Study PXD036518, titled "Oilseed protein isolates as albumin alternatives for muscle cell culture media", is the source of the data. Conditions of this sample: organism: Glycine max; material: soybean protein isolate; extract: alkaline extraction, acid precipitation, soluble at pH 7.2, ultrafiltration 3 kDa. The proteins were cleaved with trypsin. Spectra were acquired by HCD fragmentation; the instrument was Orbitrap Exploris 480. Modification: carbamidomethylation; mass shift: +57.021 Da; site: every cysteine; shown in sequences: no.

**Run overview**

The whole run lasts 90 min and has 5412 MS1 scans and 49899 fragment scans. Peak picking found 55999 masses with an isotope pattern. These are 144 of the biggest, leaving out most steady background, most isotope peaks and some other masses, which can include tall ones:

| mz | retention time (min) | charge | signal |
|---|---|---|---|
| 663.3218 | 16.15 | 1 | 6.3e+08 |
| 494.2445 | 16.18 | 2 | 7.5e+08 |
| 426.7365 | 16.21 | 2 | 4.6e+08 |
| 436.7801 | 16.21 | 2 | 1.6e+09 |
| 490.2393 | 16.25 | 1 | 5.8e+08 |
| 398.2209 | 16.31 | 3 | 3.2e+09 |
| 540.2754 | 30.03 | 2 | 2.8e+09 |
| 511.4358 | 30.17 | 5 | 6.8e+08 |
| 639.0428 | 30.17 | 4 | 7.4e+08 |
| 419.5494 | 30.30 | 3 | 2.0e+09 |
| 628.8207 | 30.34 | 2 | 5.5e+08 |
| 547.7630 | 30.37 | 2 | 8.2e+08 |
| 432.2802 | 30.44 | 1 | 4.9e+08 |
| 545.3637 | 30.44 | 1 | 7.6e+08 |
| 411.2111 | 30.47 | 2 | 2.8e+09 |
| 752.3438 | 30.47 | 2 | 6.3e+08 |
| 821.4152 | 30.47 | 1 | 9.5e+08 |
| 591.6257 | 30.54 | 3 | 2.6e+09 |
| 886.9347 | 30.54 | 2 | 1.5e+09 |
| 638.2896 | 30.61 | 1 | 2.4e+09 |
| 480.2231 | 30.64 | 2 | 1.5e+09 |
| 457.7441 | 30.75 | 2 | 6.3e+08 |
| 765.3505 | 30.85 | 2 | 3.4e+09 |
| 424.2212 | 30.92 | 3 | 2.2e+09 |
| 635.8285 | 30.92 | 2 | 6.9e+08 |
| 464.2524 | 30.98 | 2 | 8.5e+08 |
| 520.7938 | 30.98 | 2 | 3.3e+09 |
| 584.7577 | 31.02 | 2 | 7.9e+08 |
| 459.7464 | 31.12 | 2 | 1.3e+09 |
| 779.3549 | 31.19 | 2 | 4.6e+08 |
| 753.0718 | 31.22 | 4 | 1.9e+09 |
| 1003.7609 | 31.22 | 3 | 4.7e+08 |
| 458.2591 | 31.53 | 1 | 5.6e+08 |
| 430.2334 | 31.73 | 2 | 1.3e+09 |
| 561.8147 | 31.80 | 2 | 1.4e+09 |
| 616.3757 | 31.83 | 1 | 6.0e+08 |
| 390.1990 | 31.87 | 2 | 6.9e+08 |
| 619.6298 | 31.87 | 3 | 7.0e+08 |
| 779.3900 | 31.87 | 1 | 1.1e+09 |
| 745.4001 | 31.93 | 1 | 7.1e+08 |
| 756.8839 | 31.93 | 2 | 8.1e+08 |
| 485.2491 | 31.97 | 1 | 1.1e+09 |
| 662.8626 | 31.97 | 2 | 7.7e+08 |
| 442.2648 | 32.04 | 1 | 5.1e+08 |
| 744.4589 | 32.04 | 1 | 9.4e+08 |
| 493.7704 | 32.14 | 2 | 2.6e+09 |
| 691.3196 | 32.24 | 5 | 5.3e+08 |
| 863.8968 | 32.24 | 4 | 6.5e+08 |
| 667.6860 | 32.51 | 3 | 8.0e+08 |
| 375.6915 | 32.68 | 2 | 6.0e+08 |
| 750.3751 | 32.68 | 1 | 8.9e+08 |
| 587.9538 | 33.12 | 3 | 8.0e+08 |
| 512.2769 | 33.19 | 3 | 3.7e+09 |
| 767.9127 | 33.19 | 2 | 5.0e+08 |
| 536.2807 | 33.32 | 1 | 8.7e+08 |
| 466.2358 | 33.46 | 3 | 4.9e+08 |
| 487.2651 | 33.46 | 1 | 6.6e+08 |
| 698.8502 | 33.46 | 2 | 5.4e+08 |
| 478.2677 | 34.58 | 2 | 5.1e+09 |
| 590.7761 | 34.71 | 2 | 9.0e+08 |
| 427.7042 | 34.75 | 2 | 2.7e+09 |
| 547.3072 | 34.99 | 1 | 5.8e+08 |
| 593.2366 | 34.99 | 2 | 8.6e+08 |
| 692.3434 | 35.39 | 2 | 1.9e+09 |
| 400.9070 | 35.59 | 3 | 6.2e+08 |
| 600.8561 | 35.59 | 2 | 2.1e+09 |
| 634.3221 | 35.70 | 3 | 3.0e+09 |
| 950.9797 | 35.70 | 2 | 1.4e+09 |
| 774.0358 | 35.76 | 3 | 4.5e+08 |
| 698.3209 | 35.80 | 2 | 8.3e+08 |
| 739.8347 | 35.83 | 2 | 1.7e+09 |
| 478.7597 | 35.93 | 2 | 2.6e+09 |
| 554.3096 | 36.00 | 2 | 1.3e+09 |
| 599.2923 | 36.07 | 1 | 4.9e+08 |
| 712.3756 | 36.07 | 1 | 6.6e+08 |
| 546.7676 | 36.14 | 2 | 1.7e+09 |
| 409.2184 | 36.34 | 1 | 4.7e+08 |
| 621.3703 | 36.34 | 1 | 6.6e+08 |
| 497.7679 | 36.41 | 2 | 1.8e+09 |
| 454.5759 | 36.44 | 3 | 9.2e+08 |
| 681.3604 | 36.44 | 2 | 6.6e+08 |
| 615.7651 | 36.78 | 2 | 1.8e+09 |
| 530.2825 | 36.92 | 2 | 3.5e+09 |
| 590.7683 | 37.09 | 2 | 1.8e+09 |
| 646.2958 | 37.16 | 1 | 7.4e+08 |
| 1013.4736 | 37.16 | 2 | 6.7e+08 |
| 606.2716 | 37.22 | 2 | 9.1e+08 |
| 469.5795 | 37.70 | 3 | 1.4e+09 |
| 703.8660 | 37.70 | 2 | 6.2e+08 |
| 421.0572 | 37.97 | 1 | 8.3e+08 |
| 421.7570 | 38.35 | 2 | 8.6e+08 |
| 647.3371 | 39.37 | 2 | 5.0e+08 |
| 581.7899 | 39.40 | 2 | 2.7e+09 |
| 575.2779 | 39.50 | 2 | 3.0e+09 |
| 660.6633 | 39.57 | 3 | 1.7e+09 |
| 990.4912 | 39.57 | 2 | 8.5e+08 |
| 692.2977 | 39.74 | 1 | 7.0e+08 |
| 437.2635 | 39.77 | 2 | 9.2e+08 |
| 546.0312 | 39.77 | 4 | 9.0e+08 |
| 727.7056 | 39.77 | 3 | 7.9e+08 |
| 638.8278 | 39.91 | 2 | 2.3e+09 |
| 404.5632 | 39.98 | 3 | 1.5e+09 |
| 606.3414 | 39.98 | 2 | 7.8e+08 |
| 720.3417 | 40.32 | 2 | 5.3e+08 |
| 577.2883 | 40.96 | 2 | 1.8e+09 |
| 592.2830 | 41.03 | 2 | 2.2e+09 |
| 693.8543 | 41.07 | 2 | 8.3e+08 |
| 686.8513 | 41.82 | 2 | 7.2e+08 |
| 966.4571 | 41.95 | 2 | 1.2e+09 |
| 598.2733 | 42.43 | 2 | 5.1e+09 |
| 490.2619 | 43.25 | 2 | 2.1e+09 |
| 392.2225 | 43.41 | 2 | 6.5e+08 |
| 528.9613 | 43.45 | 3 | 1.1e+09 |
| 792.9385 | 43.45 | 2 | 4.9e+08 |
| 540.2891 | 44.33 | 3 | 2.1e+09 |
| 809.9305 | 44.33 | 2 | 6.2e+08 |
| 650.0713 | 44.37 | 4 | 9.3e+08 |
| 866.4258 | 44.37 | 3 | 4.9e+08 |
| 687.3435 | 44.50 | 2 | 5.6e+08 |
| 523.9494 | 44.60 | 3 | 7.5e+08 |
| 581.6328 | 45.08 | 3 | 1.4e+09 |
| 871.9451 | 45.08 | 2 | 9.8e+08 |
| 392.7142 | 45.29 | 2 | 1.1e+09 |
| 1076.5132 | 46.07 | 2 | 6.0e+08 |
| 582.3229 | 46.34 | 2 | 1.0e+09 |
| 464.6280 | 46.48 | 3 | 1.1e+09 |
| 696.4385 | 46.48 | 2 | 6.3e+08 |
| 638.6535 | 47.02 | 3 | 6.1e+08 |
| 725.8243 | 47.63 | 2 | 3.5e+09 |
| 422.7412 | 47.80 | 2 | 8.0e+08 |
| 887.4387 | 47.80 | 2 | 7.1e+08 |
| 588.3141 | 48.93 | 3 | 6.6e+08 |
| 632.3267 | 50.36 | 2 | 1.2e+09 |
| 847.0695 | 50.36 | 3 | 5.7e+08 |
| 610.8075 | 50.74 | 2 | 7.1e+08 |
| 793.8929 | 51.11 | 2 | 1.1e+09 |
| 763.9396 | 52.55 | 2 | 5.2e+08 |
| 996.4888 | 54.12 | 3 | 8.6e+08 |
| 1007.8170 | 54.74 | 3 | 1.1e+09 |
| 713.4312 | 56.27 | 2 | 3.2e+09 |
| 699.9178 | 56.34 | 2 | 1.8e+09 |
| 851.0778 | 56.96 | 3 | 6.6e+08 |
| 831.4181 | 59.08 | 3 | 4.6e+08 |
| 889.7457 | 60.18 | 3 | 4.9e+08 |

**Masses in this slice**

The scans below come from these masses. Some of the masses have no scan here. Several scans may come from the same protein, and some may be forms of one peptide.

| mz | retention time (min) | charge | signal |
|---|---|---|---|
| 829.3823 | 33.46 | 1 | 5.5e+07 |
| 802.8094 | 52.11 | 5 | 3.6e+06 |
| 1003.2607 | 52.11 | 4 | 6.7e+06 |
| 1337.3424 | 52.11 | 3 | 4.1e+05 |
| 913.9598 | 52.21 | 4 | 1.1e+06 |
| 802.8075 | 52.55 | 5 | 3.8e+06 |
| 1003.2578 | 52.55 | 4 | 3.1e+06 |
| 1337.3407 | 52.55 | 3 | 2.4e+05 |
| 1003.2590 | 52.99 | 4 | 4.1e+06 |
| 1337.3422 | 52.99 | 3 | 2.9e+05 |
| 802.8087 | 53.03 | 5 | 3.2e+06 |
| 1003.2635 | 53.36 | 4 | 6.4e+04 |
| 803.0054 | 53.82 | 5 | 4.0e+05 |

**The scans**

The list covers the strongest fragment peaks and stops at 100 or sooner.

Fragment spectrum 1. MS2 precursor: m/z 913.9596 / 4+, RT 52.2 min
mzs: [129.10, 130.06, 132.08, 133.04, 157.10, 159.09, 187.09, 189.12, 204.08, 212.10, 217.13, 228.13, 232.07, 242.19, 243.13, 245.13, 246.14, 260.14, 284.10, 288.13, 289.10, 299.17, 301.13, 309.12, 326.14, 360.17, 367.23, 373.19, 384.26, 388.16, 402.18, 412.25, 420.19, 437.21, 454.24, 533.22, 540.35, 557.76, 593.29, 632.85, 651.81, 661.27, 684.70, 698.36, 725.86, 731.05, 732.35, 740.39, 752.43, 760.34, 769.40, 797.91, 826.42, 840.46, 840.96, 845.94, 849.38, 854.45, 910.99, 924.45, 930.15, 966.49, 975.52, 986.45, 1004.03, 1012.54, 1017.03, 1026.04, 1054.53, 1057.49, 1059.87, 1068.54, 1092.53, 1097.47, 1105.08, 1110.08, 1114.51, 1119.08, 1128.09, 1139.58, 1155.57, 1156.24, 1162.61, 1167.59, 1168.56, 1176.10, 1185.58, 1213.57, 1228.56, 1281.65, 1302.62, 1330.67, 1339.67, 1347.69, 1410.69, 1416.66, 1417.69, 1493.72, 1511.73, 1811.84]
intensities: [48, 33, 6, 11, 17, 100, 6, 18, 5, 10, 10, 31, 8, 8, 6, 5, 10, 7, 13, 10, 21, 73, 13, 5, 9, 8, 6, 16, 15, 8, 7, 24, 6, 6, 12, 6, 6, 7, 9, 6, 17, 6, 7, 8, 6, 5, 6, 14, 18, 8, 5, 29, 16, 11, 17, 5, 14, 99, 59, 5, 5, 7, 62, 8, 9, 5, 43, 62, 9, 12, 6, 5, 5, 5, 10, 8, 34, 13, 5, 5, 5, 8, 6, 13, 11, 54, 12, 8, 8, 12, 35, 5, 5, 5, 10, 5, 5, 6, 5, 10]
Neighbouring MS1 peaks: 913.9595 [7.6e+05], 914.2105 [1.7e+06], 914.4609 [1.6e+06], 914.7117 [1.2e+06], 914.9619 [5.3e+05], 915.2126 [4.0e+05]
Top candidate: LNALKPDNRIESEGGLIETWNPNNKPFQCAGVA
How sure: firm
Annotated peaks:
129.10	internal GV-CO
133.04	immonium C(cam)
157.10	internal GV
159.09	immonium W
189.12	y2
204.08	internal CA-CO
212.10	internal NP
217.13	internal PF-CO
228.13	b2
232.07	internal CA
242.19	internal LK
243.13	internal IE
245.13	internal PF
246.14	y3
260.14	internal TW-CO
288.13	internal TW
289.10	internal QC
299.17	b3
301.13	internal WN
326.14	internal NPN
373.19	internal PFQ
384.26	a4
388.16	internal CAGV
402.18	internal TWN
412.25	b4
454.24	internal PNNK
533.22	internal PFQC
540.35	b5
632.85	b11 2+
651.81	y12 2+
661.27	internal PFQCAG
698.36	internal PNNKPF
752.43	b7
769.40	b14 2+
797.91	b15 2+
845.94	b16-NH3 2+
849.38	y8
854.45	b16 2+
910.99	b17 2+
975.52	b18 2+
1017.03	b19-H2O 2+
1026.04	b19 2+
1110.08	b20-H2O 2+
1119.08	b20 2+
1155.57	b31 3+
1167.59	b21-NH3 2+
1176.10	b21 2+
1281.65	b23 2+
1302.62	y12
1416.66	y13

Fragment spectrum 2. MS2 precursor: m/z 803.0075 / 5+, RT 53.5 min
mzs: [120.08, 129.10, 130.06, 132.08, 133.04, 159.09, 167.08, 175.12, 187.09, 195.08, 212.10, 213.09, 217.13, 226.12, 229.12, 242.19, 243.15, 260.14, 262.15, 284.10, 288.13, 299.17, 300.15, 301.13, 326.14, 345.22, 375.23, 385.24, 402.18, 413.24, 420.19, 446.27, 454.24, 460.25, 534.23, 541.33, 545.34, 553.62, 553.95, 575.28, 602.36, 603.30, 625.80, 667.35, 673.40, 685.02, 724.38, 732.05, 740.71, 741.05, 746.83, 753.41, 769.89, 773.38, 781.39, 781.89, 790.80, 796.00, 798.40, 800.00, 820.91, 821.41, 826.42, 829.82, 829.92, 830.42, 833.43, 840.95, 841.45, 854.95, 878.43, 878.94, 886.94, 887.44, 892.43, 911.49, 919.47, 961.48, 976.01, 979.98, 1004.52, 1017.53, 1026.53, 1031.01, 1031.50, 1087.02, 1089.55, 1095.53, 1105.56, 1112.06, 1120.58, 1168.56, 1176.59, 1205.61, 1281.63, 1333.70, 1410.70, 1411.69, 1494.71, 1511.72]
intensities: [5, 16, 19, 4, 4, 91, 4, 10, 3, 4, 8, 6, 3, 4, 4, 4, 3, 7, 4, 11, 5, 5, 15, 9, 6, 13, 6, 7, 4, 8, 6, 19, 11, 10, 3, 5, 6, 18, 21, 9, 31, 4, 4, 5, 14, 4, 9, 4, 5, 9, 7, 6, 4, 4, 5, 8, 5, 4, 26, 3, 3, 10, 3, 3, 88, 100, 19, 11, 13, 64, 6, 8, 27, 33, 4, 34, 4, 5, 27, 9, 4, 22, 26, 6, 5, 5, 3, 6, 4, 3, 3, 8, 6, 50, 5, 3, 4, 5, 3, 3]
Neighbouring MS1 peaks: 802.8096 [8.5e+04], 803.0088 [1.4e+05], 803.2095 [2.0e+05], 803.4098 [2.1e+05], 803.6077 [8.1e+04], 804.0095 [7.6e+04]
Top candidate: LN[Deamidated]ALKPDNRIESEGGLIETWNPNNKPFQCAGVALSR via the M+1 peak
How sure: fair
Close rivals: LN[Deamidated]ALKPDNRIESEGGLIETWNPN[Deamidated]NKPFQCAGVALSR - speculative
Annotated peaks, taking the likeliest candidate:
120.08	immonium F
133.04	immonium C(cam)
159.09	immonium W
175.12	y1
212.10	internal NP
213.09	internal PD
229.12	b2
242.19	internal LK
243.15	internal NK
260.14	internal TW-CO
262.15	y2
288.13	internal TW
299.17	internal AGVA
300.15	b3
301.13	internal WN
326.14	internal NPN
375.23	y3
385.24	a4
402.18	internal TWN
413.24	b4
446.27	y4
454.24	internal PNNK
541.33	b5
545.34	y5
553.62	y15 3+
553.95	y15 3+ isotope
602.36	y6
603.30	y11 2+
667.35	y12 2+
673.40	y7
724.38	y13 2+
753.41	b7
769.89	b14 2+
781.39	y14 2+
781.89	y14 2+ isotope
798.40	b15 2+
820.91	y15-H2O 2+
821.41	y15-NH3 2+
829.92	y15 2+
830.42	y15 2+ isotope
833.43	y8
854.95	b16 2+
878.43	y16-NH3 2+
878.94	y16-NH3 2+ isotope
886.94	y16 2+
887.44	y16 2+ isotope
911.49	b17 2+
961.48	y9
976.01	b18 2+
979.98	y17 2+
1017.53	b19-H2O 2+
1026.53	b19 2+
1176.59	b21 2+
1205.61	y11
1333.70	y12

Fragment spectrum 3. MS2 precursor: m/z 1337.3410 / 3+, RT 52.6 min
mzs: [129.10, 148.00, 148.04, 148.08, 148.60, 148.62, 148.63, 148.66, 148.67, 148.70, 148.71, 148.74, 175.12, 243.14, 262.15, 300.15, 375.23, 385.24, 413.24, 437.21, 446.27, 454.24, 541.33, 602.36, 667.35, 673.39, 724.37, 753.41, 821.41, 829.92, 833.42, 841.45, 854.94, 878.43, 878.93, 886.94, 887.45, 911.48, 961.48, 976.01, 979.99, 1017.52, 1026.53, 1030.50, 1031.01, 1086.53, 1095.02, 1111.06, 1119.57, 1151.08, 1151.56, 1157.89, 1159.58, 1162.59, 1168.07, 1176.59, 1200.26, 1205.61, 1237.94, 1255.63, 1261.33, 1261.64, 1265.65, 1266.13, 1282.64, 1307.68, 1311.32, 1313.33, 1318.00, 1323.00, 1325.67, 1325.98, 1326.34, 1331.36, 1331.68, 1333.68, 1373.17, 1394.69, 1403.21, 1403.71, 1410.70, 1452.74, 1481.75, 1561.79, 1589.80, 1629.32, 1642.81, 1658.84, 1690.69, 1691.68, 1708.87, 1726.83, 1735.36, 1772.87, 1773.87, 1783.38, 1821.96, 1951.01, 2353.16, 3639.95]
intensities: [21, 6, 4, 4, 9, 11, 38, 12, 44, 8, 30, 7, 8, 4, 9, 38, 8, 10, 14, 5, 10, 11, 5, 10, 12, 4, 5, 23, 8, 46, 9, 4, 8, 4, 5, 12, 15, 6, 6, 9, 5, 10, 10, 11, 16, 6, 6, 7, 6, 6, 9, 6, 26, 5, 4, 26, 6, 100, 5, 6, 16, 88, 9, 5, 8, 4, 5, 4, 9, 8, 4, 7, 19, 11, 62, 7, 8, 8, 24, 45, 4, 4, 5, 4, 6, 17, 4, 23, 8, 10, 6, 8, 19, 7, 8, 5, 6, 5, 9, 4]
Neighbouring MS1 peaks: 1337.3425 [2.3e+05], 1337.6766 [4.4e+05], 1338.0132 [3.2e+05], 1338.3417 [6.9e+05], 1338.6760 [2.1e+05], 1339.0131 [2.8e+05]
Top candidate: LN[Deamidated]ALKPDNRIESEGGLIETWNPNNKPFQCAGVALSR
How sure: good
Annotated peaks:
175.12	y1
243.14	internal NK
262.15	y2
300.15	b3
375.23	y3
385.24	a4
413.24	b4
446.27	y4
454.24	internal PNNK
541.33	b5
602.36	y6
667.35	y12 2+
673.39	y7
724.37	y13 2+
753.41	b7
821.41	y15-NH3 2+
829.92	y15 2+
833.42	y8
854.94	b16 2+
878.43	y16-NH3 2+
878.93	y16-NH3 2+ isotope
886.94	y16 2+
887.45	y16 2+ isotope
911.48	b17 2+
961.48	y9
976.01	b18 2+
979.99	y17 2+
1017.52	b19-H2O 2+
1026.53	b19 2+
1030.50	y18 2+
1031.01	y18 2+ isotope
1086.53	y19-NH3 2+
1095.02	y19 2+
1111.06	b20-NH3 2+
1119.57	b20 2+
1151.56	y20 2+
1168.07	b21-NH3 2+
1176.59	b21 2+
1205.61	y11
1331.36	prec-H2O 3+
1331.68	prec-NH3 3+
1333.68	y12
1373.17	y25 2+
1394.69	b25-NH3 2+
1403.21	b25 2+
1403.71	b25 2+ isotope
1481.75	b13
1561.79	y14
1629.32	y29 2+
1658.84	y15
1708.87	b16
1726.83	y31-NH3 2+
1735.36	y31 2+
1772.87	y16
1773.87	b32-H2O 2+
1821.96	b17
1951.01	b18

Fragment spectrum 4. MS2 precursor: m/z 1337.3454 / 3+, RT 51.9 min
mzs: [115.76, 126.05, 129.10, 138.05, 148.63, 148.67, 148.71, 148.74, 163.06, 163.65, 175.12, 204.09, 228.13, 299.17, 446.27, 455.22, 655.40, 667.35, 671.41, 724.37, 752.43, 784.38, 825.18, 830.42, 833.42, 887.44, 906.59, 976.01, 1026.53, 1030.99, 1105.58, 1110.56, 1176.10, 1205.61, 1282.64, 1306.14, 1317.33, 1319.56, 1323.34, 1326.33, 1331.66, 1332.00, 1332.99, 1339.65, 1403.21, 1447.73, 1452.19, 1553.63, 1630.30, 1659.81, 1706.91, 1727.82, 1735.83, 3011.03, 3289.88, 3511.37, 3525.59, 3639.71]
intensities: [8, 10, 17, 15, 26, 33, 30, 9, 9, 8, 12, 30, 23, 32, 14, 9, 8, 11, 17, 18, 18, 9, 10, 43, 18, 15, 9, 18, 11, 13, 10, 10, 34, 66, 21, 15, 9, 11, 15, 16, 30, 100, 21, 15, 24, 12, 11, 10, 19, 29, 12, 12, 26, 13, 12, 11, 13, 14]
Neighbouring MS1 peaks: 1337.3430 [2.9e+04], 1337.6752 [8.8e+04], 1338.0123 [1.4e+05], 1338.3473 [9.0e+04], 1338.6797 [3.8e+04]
The same precursor as scan 3. A modification may sit on another residue here, which would move the fragments between the two sites. Recurring here: that scan's b25 2+, y1, y4, y8, y11, y12 2+ and y13 2+.
Top candidate: LNALKPDNRIESEGGLIETWNPN[Deamidated]NKPFQCAGVALSR
How sure: good
Annotated peaks:
175.12	y1
228.13	b2
299.17	b3
446.27	y4
455.22	internal KPDN
667.35	y12 2+
724.37	y13 2+
752.43	b7
830.42	y15 2+
833.42	y8
887.44	y16 2+
1030.99	y18 2+
1110.56	b20-NH3 2+
1176.10	b21 2+
1205.61	y11
1331.66	prec-NH3 3+
1332.00	prec-NH3 3+ isotope
1403.21	b25 2+
1447.73	y13
1659.81	y15
1735.83	y31 2+

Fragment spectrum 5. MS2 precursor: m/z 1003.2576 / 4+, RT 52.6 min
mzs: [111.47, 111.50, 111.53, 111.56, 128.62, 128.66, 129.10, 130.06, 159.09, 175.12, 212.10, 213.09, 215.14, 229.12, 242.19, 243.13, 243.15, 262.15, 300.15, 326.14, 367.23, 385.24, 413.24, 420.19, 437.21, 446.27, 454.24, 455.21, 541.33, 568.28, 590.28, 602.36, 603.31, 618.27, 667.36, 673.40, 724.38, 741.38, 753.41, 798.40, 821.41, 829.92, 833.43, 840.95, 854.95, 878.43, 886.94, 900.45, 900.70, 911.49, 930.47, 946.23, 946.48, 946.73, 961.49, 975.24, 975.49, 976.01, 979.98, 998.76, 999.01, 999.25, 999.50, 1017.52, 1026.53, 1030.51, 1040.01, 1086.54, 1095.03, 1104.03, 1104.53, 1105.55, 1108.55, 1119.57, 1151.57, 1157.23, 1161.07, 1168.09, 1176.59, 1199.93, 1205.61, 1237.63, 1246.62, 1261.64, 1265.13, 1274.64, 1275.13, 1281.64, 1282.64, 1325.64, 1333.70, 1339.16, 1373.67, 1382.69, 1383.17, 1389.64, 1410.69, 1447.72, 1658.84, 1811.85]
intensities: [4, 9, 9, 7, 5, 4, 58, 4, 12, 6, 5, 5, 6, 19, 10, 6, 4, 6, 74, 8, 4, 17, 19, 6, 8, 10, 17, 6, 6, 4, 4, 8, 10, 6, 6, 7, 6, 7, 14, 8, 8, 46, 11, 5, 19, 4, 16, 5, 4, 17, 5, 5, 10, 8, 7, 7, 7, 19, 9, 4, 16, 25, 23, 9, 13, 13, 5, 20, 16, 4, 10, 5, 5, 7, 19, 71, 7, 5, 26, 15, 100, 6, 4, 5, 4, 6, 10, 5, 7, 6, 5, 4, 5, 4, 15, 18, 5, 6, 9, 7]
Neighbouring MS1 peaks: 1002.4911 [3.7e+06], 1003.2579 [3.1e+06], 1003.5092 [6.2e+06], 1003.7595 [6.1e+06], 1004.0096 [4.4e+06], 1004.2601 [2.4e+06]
The same neutral mass as scan 3, in a different charge state and at about the same time. The peaks in common include that scan's y13 2+, y15, y15 2+, y16 2+, y17 2+, y18 2+, y19 2+ and y20 2+.
Top candidate: LN[Deamidated]ALKPDNRIESEGGLIETWNPNNKPFQCAGVALSR
How sure: good
Annotated peaks:
159.09	immonium W
175.12	y1
212.10	internal NP
213.09	internal PD
215.14	internal IE-CO
229.12	b2
242.19	internal LK
243.13	internal IE
243.15	internal NK
262.15	y2
300.15	b3
326.14	internal NPN
385.24	a4
413.24	b4
446.27	y4
454.24	internal PNNK
541.33	b5
602.36	y6
603.31	y11 2+
667.36	y12 2+
673.40	y7
724.38	y13 2+
741.38	b13 2+
753.41	b7
798.40	b15 2+
821.41	y15-NH3 2+
829.92	y15 2+
833.43	y8
854.95	b16 2+
878.43	y16-NH3 2+
886.94	y16 2+
911.49	b17 2+
946.23	y34 4+
946.48	y34 4+ isotope
946.73	y34 4+ 2nd isotope
961.49	y9
976.01	b18 2+
979.98	y17 2+
998.76	prec-H2O 4+
999.01	prec-NH3 4+
999.25	prec-NH3 4+ isotope
999.50	prec-NH3 4+ 2nd isotope
1017.52	b19-H2O 2+
1026.53	b19 2+
1030.51	y18 2+
1086.54	y29 3+
1095.03	y19 2+
1108.55	y10
1119.57	b20 2+
1151.57	y20 2+
1157.23	y31 3+
1168.09	b21-NH3 2+
1176.59	b21 2+
1199.93	y32 3+
1205.61	y11
1237.63	y33 3+
1265.13	y23 2+
1333.70	y12
1339.16	b24 2+
1658.84	y15

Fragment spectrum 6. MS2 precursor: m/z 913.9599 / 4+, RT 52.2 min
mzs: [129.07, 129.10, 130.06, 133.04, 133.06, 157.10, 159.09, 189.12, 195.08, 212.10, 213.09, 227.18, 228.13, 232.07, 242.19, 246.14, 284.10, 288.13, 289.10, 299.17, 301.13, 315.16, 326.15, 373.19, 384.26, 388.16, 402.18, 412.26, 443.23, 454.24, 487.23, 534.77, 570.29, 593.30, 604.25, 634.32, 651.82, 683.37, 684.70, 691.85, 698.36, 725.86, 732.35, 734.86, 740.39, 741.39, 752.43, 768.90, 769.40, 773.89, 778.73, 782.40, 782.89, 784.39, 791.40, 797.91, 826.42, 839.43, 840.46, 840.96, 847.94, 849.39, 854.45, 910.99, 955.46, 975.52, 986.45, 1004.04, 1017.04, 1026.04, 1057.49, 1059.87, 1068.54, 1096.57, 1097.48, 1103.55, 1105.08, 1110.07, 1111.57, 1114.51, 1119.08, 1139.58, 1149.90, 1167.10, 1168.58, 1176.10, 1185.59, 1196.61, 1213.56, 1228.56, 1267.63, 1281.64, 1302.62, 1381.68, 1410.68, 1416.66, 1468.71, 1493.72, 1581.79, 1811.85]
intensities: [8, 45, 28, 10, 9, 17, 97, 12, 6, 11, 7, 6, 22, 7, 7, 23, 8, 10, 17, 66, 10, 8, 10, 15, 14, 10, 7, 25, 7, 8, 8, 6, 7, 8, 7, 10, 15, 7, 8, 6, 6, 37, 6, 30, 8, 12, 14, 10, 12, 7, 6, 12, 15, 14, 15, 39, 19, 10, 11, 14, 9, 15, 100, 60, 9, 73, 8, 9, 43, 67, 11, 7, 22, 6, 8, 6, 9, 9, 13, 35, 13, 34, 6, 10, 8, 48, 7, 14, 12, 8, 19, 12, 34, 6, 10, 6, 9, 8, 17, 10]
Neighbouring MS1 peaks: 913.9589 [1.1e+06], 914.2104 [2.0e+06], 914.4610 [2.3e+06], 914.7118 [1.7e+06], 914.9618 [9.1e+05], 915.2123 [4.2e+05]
Same precursor as scan 1 and at about the same time. Shared peaks include that scan's b21 2+, b23 2+, y2, y3, y8, y12, y12 2+ and y13.
Top candidate: LNALKPDNRIESEGGLIETWNPNNKPFQCAGVA
How sure: firm
Annotated peaks:
129.07	internal AG
129.10	internal GV-CO
133.04	immonium C(cam)
157.10	internal GV
159.09	immonium W
189.12	y2
212.10	internal NP
213.09	internal PD
227.18	internal LI
228.13	b2
232.07	internal CA
242.19	internal LK
246.14	y3
288.13	internal TW
289.10	internal QC
299.17	b3
301.13	internal WN
326.15	internal NPN
373.19	internal PFQ
384.26	a4
388.16	internal CAGV
402.18	internal TWN
412.26	b4
454.24	internal PNNK
604.25	internal PFQCA
651.82	y12 2+
698.36	internal PNNKPF
752.43	b7
769.40	b14 2+
797.91	b15 2+
849.39	y8
854.45	b16 2+
910.99	b17 2+
975.52	b18 2+
1017.04	b19-H2O 2+
1026.04	b19 2+
1110.07	b20-H2O 2+
1119.08	b20 2+
1167.10	b21-H2O 2+
1176.10	b21 2+
1281.64	b23 2+
1302.62	y12
1416.66	y13

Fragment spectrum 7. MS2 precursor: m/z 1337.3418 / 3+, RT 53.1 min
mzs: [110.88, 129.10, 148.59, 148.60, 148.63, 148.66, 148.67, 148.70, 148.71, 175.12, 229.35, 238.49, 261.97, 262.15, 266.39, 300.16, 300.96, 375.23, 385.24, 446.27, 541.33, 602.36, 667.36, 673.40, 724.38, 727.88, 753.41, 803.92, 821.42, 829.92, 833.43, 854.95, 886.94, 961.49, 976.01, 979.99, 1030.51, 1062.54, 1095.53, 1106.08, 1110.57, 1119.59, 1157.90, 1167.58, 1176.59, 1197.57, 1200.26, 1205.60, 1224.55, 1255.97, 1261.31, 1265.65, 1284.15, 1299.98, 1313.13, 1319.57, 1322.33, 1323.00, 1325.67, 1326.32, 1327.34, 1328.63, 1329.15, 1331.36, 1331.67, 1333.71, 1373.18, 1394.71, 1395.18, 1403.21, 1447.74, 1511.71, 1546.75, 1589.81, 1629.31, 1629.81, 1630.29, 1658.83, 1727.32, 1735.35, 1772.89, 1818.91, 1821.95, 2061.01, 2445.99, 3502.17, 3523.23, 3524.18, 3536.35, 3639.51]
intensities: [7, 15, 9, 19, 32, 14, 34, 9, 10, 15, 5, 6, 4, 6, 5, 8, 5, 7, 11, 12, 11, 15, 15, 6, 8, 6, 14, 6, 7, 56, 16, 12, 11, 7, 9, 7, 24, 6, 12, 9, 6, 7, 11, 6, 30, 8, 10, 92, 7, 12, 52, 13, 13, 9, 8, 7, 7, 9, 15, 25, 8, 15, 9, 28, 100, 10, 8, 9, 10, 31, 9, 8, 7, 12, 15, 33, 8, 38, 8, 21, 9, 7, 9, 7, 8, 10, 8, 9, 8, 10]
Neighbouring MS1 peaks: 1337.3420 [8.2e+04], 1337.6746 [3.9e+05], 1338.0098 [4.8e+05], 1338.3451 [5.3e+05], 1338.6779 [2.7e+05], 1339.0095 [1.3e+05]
The same neutral mass as scan 5, in a different charge state. Shared peaks include that scan's y12, y12 2+, y13 2+, y15, y15 2+, y16 2+, y17 2+ and y18 2+.
Top candidate: LN[Deamidated]ALKPDNRIESEGGLIETWNPNNKPFQCAGVALSR
How sure: good
Annotated peaks:
175.12	y1
262.15	y2
300.16	b3
375.23	y3
446.27	y4
541.33	b5
602.36	y6
667.36	y12 2+
673.40	y7
724.38	y13 2+
753.41	b7
821.42	y15-NH3 2+
829.92	y15 2+
833.43	y8
854.95	b16 2+
886.94	y16 2+
961.49	y9
976.01	b18 2+
979.99	y17 2+
1030.51	y18 2+
1110.57	b20-H2O 2+
1167.58	b21-H2O 2+
1176.59	b21 2+
1205.60	y11
1261.31	y34 3+
1331.36	prec-H2O 3+
1331.67	prec-NH3 3+
1333.71	y12
1373.18	y25 2+
1394.71	b25-NH3 2+
1403.21	b25 2+
1447.74	y13
1629.31	y29 2+
1629.81	y29 2+ isotope
1658.83	y15
1735.35	y31 2+
1772.89	y16
1821.95	b17

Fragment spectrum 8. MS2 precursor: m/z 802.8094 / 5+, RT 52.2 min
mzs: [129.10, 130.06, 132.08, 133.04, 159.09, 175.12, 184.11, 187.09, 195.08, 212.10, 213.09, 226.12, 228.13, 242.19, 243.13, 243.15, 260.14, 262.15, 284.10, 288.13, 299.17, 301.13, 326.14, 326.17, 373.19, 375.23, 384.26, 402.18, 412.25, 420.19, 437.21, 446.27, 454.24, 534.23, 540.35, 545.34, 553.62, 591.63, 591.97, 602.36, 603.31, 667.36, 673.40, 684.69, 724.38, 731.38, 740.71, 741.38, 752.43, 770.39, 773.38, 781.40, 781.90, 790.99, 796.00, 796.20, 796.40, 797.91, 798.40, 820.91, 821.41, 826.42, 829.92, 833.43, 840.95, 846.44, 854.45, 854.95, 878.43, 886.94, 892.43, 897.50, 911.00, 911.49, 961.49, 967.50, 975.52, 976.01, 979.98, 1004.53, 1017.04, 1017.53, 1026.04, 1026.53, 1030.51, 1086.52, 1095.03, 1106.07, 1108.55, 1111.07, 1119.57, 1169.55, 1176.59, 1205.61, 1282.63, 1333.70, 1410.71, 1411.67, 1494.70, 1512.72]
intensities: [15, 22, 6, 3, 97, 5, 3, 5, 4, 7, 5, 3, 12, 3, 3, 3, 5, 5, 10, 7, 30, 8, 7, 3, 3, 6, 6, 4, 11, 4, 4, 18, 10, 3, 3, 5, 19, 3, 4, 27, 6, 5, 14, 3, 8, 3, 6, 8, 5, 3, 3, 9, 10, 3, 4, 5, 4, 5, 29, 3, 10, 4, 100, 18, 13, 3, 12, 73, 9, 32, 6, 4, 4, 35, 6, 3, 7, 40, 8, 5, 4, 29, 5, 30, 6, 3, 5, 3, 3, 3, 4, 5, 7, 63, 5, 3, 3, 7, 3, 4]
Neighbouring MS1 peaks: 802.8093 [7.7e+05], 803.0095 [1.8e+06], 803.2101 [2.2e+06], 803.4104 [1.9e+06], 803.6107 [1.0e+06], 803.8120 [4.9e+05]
The same neutral mass as scan 4, in a different charge state and at about the same time. A modification may sit on another residue here, which would move the fragments between the two sites. Recurring here: that scan's b3, b7, y1, y4, y8, y11, y12 2+ and y13 2+.
Top candidate: LNALKPDN[Deamidated]RIESEGGLIETWNPNNKPFQCAGVALSR
How sure: good
Annotated peaks:
133.04	immonium C(cam)
159.09	immonium W
175.12	y1
184.11	internal NP-CO
212.10	internal NP
213.09	internal PD
228.13	b2
242.19	internal LK
243.13	internal IE
243.15	internal NK
260.14	internal TW-CO
262.15	y2
288.13	internal TW
299.17	b3
301.13	internal WN
326.14	internal NPN
373.19	internal PFQ
375.23	y3
384.26	a4
402.18	internal TWN
412.25	b4
446.27	y4
454.24	internal PNNK
540.35	b5
545.34	y5
553.62	y15 3+
591.63	y16 3+
591.97	y16 3+ isotope
602.36	y6
603.31	y11 2+
667.36	y12 2+
673.40	y7
684.69	b19 3+
724.38	y13 2+
741.38	b13 2+
752.43	b7
781.40	y14 2+
781.90	y14 2+ isotope
798.40	b15 2+
820.91	y15-H2O 2+
821.41	y15-NH3 2+
829.92	y15 2+
833.43	y8
854.95	b16 2+
878.43	y16-NH3 2+
886.94	y16 2+
911.49	b17 2+
961.49	y9
967.50	b18-NH3 2+
976.01	b18 2+
979.98	y17 2+
1017.53	b19-H2O 2+
1026.53	b19 2+
1030.51	y18 2+
1086.52	y19-NH3 2+
1095.03	y19 2+
1108.55	y10
1111.07	b20-NH3 2+
1119.57	b20 2+
1176.59	b21 2+
1205.61	y11
1333.70	y12

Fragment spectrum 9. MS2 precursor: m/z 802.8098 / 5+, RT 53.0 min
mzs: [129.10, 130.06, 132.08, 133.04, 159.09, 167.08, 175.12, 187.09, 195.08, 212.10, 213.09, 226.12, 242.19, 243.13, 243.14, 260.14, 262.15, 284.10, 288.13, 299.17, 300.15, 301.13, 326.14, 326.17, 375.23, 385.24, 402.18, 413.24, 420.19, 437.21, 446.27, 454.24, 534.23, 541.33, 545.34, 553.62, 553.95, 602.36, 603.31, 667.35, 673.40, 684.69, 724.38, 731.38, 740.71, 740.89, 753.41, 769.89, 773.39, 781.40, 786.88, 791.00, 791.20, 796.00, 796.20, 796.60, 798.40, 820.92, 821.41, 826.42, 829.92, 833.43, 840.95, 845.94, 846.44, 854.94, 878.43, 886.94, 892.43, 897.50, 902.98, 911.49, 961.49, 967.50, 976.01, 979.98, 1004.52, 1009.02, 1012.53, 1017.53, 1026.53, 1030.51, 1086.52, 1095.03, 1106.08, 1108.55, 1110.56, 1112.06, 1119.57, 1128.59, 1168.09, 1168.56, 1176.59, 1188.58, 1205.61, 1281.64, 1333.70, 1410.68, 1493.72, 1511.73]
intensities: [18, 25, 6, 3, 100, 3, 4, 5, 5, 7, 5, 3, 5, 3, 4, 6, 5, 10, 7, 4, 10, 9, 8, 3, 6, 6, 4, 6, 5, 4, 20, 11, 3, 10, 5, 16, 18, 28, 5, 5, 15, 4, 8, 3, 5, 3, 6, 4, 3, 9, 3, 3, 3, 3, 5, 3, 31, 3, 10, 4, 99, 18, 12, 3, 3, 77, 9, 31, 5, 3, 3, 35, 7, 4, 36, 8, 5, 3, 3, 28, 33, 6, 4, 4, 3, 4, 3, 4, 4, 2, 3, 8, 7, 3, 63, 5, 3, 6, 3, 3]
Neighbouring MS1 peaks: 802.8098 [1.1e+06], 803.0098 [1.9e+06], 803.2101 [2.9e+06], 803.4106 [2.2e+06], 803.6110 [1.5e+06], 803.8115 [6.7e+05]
Same neutral mass as scan 4, at another charge. A modification may sit on another residue here, which would move the fragments between the two sites. Recurring here: scan 4's y1, y4, y8, y11, y12 2+ and y13 2+.
Top candidate: LN[Deamidated]ALKPDNRIESEGGLIETWNPNNKPFQCAGVALSR
How sure: good
Annotated peaks:
133.04	immonium C(cam)
159.09	immonium W
175.12	y1
212.10	internal NP
213.09	internal PD
242.19	internal LK
243.13	internal IE
243.14	internal NK
260.14	internal TW-CO
262.15	y2
288.13	internal TW
299.17	internal AGVA
300.15	b3
301.13	internal WN
326.14	internal NPN
375.23	y3
385.24	a4
402.18	internal TWN
413.24	b4
446.27	y4
454.24	internal PNNK
541.33	b5
545.34	y5
553.62	y15 3+
553.95	y15 3+ isotope
602.36	y6
603.31	y11 2+
667.35	y12 2+
673.40	y7
684.69	b19 3+
724.38	y13 2+
753.41	b7
769.89	b14 2+
781.40	y14 2+
798.40	b15 2+
820.92	y15-H2O 2+
821.41	y15-NH3 2+
829.92	y15 2+
833.43	y8
845.94	b16-H2O 2+
846.44	b16-H2O 2+ isotope
854.94	b16 2+
878.43	y16-NH3 2+
886.94	y16 2+
902.98	b17-NH3 2+
911.49	b17 2+
961.49	y9
976.01	b18 2+
979.98	y17 2+
1017.53	b19-H2O 2+
1026.53	b19 2+
1030.51	y18 2+
1095.03	y19 2+
1108.55	y10
1110.56	b20-H2O 2+
1119.57	b20 2+
1168.09	b21-NH3 2+
1176.59	b21 2+
1188.58	y11-NH3
1205.61	y11
1333.70	y12

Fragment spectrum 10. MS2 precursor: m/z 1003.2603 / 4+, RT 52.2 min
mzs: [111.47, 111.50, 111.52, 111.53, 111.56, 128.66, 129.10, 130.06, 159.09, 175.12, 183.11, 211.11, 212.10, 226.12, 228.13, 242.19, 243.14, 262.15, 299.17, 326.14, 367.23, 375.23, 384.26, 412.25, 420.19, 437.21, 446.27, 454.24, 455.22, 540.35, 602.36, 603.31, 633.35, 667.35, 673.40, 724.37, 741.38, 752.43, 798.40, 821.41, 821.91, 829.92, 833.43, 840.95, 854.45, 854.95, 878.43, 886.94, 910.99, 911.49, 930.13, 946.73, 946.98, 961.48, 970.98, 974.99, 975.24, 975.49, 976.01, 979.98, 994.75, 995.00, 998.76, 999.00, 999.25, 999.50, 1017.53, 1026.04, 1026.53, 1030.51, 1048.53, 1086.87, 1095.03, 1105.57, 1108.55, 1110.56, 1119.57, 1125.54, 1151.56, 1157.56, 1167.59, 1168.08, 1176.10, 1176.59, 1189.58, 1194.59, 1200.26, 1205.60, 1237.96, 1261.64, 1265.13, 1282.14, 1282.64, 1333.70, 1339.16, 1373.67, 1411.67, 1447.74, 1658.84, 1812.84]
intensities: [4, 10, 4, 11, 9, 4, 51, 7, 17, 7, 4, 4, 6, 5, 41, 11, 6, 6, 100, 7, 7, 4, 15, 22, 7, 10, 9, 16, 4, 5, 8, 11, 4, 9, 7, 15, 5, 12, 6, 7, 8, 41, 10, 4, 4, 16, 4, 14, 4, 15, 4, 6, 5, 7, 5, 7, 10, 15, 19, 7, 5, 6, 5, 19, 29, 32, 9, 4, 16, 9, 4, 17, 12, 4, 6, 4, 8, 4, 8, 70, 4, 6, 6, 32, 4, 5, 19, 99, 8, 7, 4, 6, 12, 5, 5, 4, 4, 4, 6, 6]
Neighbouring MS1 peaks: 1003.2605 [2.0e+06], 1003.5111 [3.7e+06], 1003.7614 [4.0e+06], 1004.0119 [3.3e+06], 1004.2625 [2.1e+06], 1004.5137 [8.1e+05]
The same neutral mass as scan 9, at another charge. A modification may sit on another residue here, which would move the fragments between the two sites. Shared peaks include scan 9's y12, y12 2+, y13 2+, y15 2+, y16 2+, y17 2+, y18 2+ and y19 2+.
Top candidate: LNALKPDN[Deamidated]RIESEGGLIETWNPNNKPFQCAGVALSR
How sure: good
Annotated peaks:
159.09	immonium W
175.12	y1
211.11	b2-NH3
212.10	internal NP
228.13	b2
242.19	internal LK
243.14	internal NK
262.15	y2
299.17	b3
326.14	internal NPN
375.23	y3
384.26	a4
412.25	b4
446.27	y4
454.24	internal PNNK
540.35	b5
602.36	y6
603.31	y11 2+
633.35	b11 2+
667.35	y12 2+
673.40	y7
724.37	y13 2+
741.38	b13 2+
752.43	b7
798.40	b15 2+
821.41	y15-NH3 2+
821.91	y15-NH3 2+ isotope
829.92	y15 2+
833.43	y8
854.95	b16 2+
878.43	y16-NH3 2+
886.94	y16 2+
911.49	b17 2+
961.48	y9
970.98	y17-H2O 2+
974.99	y35 4+
975.24	y35 4+ isotope
975.49	y35 4+ 2nd isotope
976.01	b18 2+
979.98	y17 2+
998.76	prec-H2O 4+
999.00	prec-NH3 4+
999.25	prec-NH3 4+ isotope
999.50	prec-NH3 4+ 2nd isotope
1017.53	b19-H2O 2+
1026.53	b19 2+
1030.51	y18 2+
1048.53	y28 3+
1086.87	y29 3+
1095.03	y19 2+
1108.55	y10
1110.56	b20-H2O 2+
1119.57	b20 2+
1151.56	y20 2+
1157.56	y31 3+
1167.59	b21-H2O 2+
1168.08	b21-NH3 2+
1176.59	b21 2+
1200.26	y32 3+
1205.60	y11
1237.96	y33 3+
1261.64	y34 3+
1265.13	y23 2+
1282.14	b23 2+
1282.64	b23 2+ isotope
1333.70	y12
1339.16	b24 2+
1447.74	y13
1658.84	y15

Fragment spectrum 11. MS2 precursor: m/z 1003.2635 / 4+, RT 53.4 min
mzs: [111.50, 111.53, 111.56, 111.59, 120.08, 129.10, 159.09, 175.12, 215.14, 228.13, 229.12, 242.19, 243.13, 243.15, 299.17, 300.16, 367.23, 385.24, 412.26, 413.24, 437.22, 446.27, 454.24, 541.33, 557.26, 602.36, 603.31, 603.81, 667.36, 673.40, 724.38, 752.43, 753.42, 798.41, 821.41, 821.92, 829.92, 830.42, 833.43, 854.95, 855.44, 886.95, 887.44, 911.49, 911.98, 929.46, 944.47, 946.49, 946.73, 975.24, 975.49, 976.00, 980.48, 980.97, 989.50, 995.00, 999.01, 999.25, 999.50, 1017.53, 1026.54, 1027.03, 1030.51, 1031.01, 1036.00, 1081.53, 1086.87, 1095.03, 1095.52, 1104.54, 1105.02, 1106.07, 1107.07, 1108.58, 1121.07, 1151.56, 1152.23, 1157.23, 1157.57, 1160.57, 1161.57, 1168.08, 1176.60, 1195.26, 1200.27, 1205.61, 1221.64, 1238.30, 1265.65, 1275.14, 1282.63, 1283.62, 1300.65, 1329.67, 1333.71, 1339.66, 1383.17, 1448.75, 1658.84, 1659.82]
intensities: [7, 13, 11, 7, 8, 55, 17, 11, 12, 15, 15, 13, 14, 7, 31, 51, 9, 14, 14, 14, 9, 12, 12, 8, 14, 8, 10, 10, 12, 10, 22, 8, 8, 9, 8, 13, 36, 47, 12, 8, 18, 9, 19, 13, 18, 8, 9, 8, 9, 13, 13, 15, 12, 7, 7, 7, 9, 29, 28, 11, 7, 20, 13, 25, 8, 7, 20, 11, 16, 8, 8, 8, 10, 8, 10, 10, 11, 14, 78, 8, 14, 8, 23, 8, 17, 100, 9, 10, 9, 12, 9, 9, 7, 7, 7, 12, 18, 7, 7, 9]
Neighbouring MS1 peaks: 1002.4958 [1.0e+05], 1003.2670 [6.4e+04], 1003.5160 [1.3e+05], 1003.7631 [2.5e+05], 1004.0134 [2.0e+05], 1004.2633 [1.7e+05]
The same neutral mass as scan 4, in a different charge state. A modification may sit on another residue here, which would move the fragments between the two sites. The peaks in common include scan 4's y1, y4, y8, y11, y12 2+ and y13 2+.
Top candidate: LN[Deamidated]ALKPDNRIESEGGLIETWNPNNKPFQCAGVALSR
How sure: fair
Close rivals: LNALKPDN[Deamidated]RIESEGGLIETWNPNNKPFQCAGVALSR - speculative
Annotated peaks, taking the likeliest candidate:
120.08	immonium F
159.09	immonium W
175.12	y1
228.13	internal GGL
229.12	b2
299.17	internal AGVA
300.16	b3
385.24	a4
413.24	b4
446.27	y4
454.24	internal PNNK
541.33	b5
602.36	y6
603.31	y11 2+
603.81	y11 2+ isotope
667.36	y12 2+
673.40	y7
724.38	y13 2+
753.42	b7
798.41	b15 2+
821.41	y15-NH3 2+
821.92	y15-NH3 2+ isotope
829.92	y15 2+
830.42	y15 2+ isotope
833.43	y8
854.95	b16 2+
886.95	y16 2+
887.44	y16 2+ isotope
911.49	b17 2+
911.98	b17 2+ isotope
944.47	y9-NH3
976.00	b18 2+
999.01	prec-NH3 4+
999.25	prec-NH3 4+ isotope
999.50	prec-NH3 4+ 2nd isotope
1017.53	b19-H2O 2+
1026.54	b19 2+
1030.51	y18 2+
1031.01	y18 2+ isotope
1095.03	y19 2+
1095.52	y19 2+ isotope
1151.56	y20 2+
1157.23	y31 3+
1168.08	b21-NH3 2+
1176.60	b21 2+
1205.61	y11
1333.71	y12
1658.84	y15

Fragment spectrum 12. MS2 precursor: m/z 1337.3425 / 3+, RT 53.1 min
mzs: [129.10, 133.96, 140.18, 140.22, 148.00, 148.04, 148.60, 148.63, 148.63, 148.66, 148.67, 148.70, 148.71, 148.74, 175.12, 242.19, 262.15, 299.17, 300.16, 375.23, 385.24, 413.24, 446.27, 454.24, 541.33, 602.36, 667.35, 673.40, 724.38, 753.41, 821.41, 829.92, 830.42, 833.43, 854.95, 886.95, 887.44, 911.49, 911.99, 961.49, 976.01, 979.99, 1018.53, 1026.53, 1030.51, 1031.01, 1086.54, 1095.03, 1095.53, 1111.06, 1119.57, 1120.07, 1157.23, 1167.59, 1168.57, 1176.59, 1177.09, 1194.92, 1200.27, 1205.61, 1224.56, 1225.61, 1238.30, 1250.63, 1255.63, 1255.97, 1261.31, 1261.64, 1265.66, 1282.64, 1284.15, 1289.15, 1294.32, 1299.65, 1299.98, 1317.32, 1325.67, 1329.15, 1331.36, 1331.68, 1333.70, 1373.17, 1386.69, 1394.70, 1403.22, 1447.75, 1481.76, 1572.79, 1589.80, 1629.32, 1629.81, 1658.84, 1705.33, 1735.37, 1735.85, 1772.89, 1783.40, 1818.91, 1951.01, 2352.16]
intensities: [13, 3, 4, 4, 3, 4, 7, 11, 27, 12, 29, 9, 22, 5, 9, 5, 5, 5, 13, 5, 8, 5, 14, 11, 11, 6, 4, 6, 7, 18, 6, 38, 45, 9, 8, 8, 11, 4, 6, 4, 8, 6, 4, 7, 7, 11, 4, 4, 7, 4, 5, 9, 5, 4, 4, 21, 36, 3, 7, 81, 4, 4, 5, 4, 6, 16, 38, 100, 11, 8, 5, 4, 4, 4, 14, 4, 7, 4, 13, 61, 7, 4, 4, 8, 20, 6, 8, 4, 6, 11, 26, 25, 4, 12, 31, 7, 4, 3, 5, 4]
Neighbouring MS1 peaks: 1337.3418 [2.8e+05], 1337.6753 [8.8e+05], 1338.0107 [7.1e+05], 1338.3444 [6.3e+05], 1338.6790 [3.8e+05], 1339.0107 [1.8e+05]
The same precursor as scan 7 and at about the same time. The peaks in common include that scan's y15, y15 2+, y16, y16 2+, y17 2+, y18 2+, y25 2+ and y34 3+.
Top candidate: LN[Deamidated]ALKPDNRIESEGGLIETWNPNNKPFQCAGVALSR
How sure: good
Annotated peaks:
175.12	y1
242.19	internal LK
262.15	y2
299.17	internal AGVA
300.16	b3
375.23	y3
385.24	a4
413.24	b4
446.27	y4
454.24	internal PNNK
541.33	b5
602.36	y6
667.35	y12 2+
673.40	y7
724.38	y13 2+
753.41	b7
821.41	y15-NH3 2+
829.92	y15 2+
830.42	y15 2+ isotope
833.43	y8
854.95	b16 2+
886.95	y16 2+
887.44	y16 2+ isotope
911.49	b17 2+
911.99	b17 2+ isotope
961.49	y9
976.01	b18 2+
979.99	y17 2+
1026.53	b19 2+
1030.51	y18 2+
1031.01	y18 2+ isotope
1095.03	y19 2+
1095.53	y19 2+ isotope
1111.06	b20-NH3 2+
1119.57	b20 2+
1120.07	b20 2+ isotope
1167.59	b21-H2O 2+
1176.59	b21 2+
1177.09	b21 2+ isotope
1205.61	y11
1261.31	y34 3+
1261.64	y34 3+ isotope
1299.65	y35 3+
1299.98	y35 3+ isotope
1331.68	prec-NH3 3+
1333.70	y12
1373.17	y25 2+
1394.70	b25-NH3 2+
1403.22	b25 2+
1447.75	y13
1481.76	b13
1658.84	y15
1772.89	y16
1951.01	b18
2352.16	b21

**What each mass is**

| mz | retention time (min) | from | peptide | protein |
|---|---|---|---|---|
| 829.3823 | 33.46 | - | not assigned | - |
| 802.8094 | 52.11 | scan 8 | LNALKPDN[Deamidated]RIESEGGLIETWNPNNKPFQCAGVALSR | GY1 |
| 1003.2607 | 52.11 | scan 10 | LNALKPDN[Deamidated]RIESEGGLIETWNPNNKPFQCAGVALSR | GY1 |
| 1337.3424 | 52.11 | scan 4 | LNALKPDNRIESEGGLIETWNPN[Deamidated]NKPFQCAGVALSR | GY1 |
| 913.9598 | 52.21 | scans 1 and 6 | LNALKPDNRIESEGGLIETWNPNNKPFQCAGVA | GY1 |
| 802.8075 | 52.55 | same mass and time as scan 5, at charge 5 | LN[Deamidated]ALKPDNRIESEGGLIETWNPNNKPFQCAGVALSR | GY1 |
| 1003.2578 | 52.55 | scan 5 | LN[Deamidated]ALKPDNRIESEGGLIETWNPNNKPFQCAGVALSR | GY1 |
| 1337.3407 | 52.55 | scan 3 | LN[Deamidated]ALKPDNRIESEGGLIETWNPNNKPFQCAGVALSR | GY1 |
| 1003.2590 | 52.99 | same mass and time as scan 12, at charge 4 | LN[Deamidated]ALKPDNRIESEGGLIETWNPNNKPFQCAGVALSR | GY1 |
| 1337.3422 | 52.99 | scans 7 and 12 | LN[Deamidated]ALKPDNRIESEGGLIETWNPNNKPFQCAGVALSR | GY1 |
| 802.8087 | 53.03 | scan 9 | LN[Deamidated]ALKPDNRIESEGGLIETWNPNNKPFQCAGVALSR | GY1 |
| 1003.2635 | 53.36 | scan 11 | LN[Deamidated]ALKPDNRIESEGGLIETWNPNNKPFQCAGVALSR (site uncertain) | GY1 |
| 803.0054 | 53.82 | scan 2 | LN[Deamidated]ALKPDNRIESEGGLIETWNPNNKPFQCAGVALSR via the M+1 peak (uncertain) | GY1 |

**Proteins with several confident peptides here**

- Scans 1, 2, 3, 4, 5, 6, 7, 8, 9, 10, 11 and 12: 2 peptides of Glycinin G1 (GY1, P04776). These scans cover residues 36-71 of its 495 residues.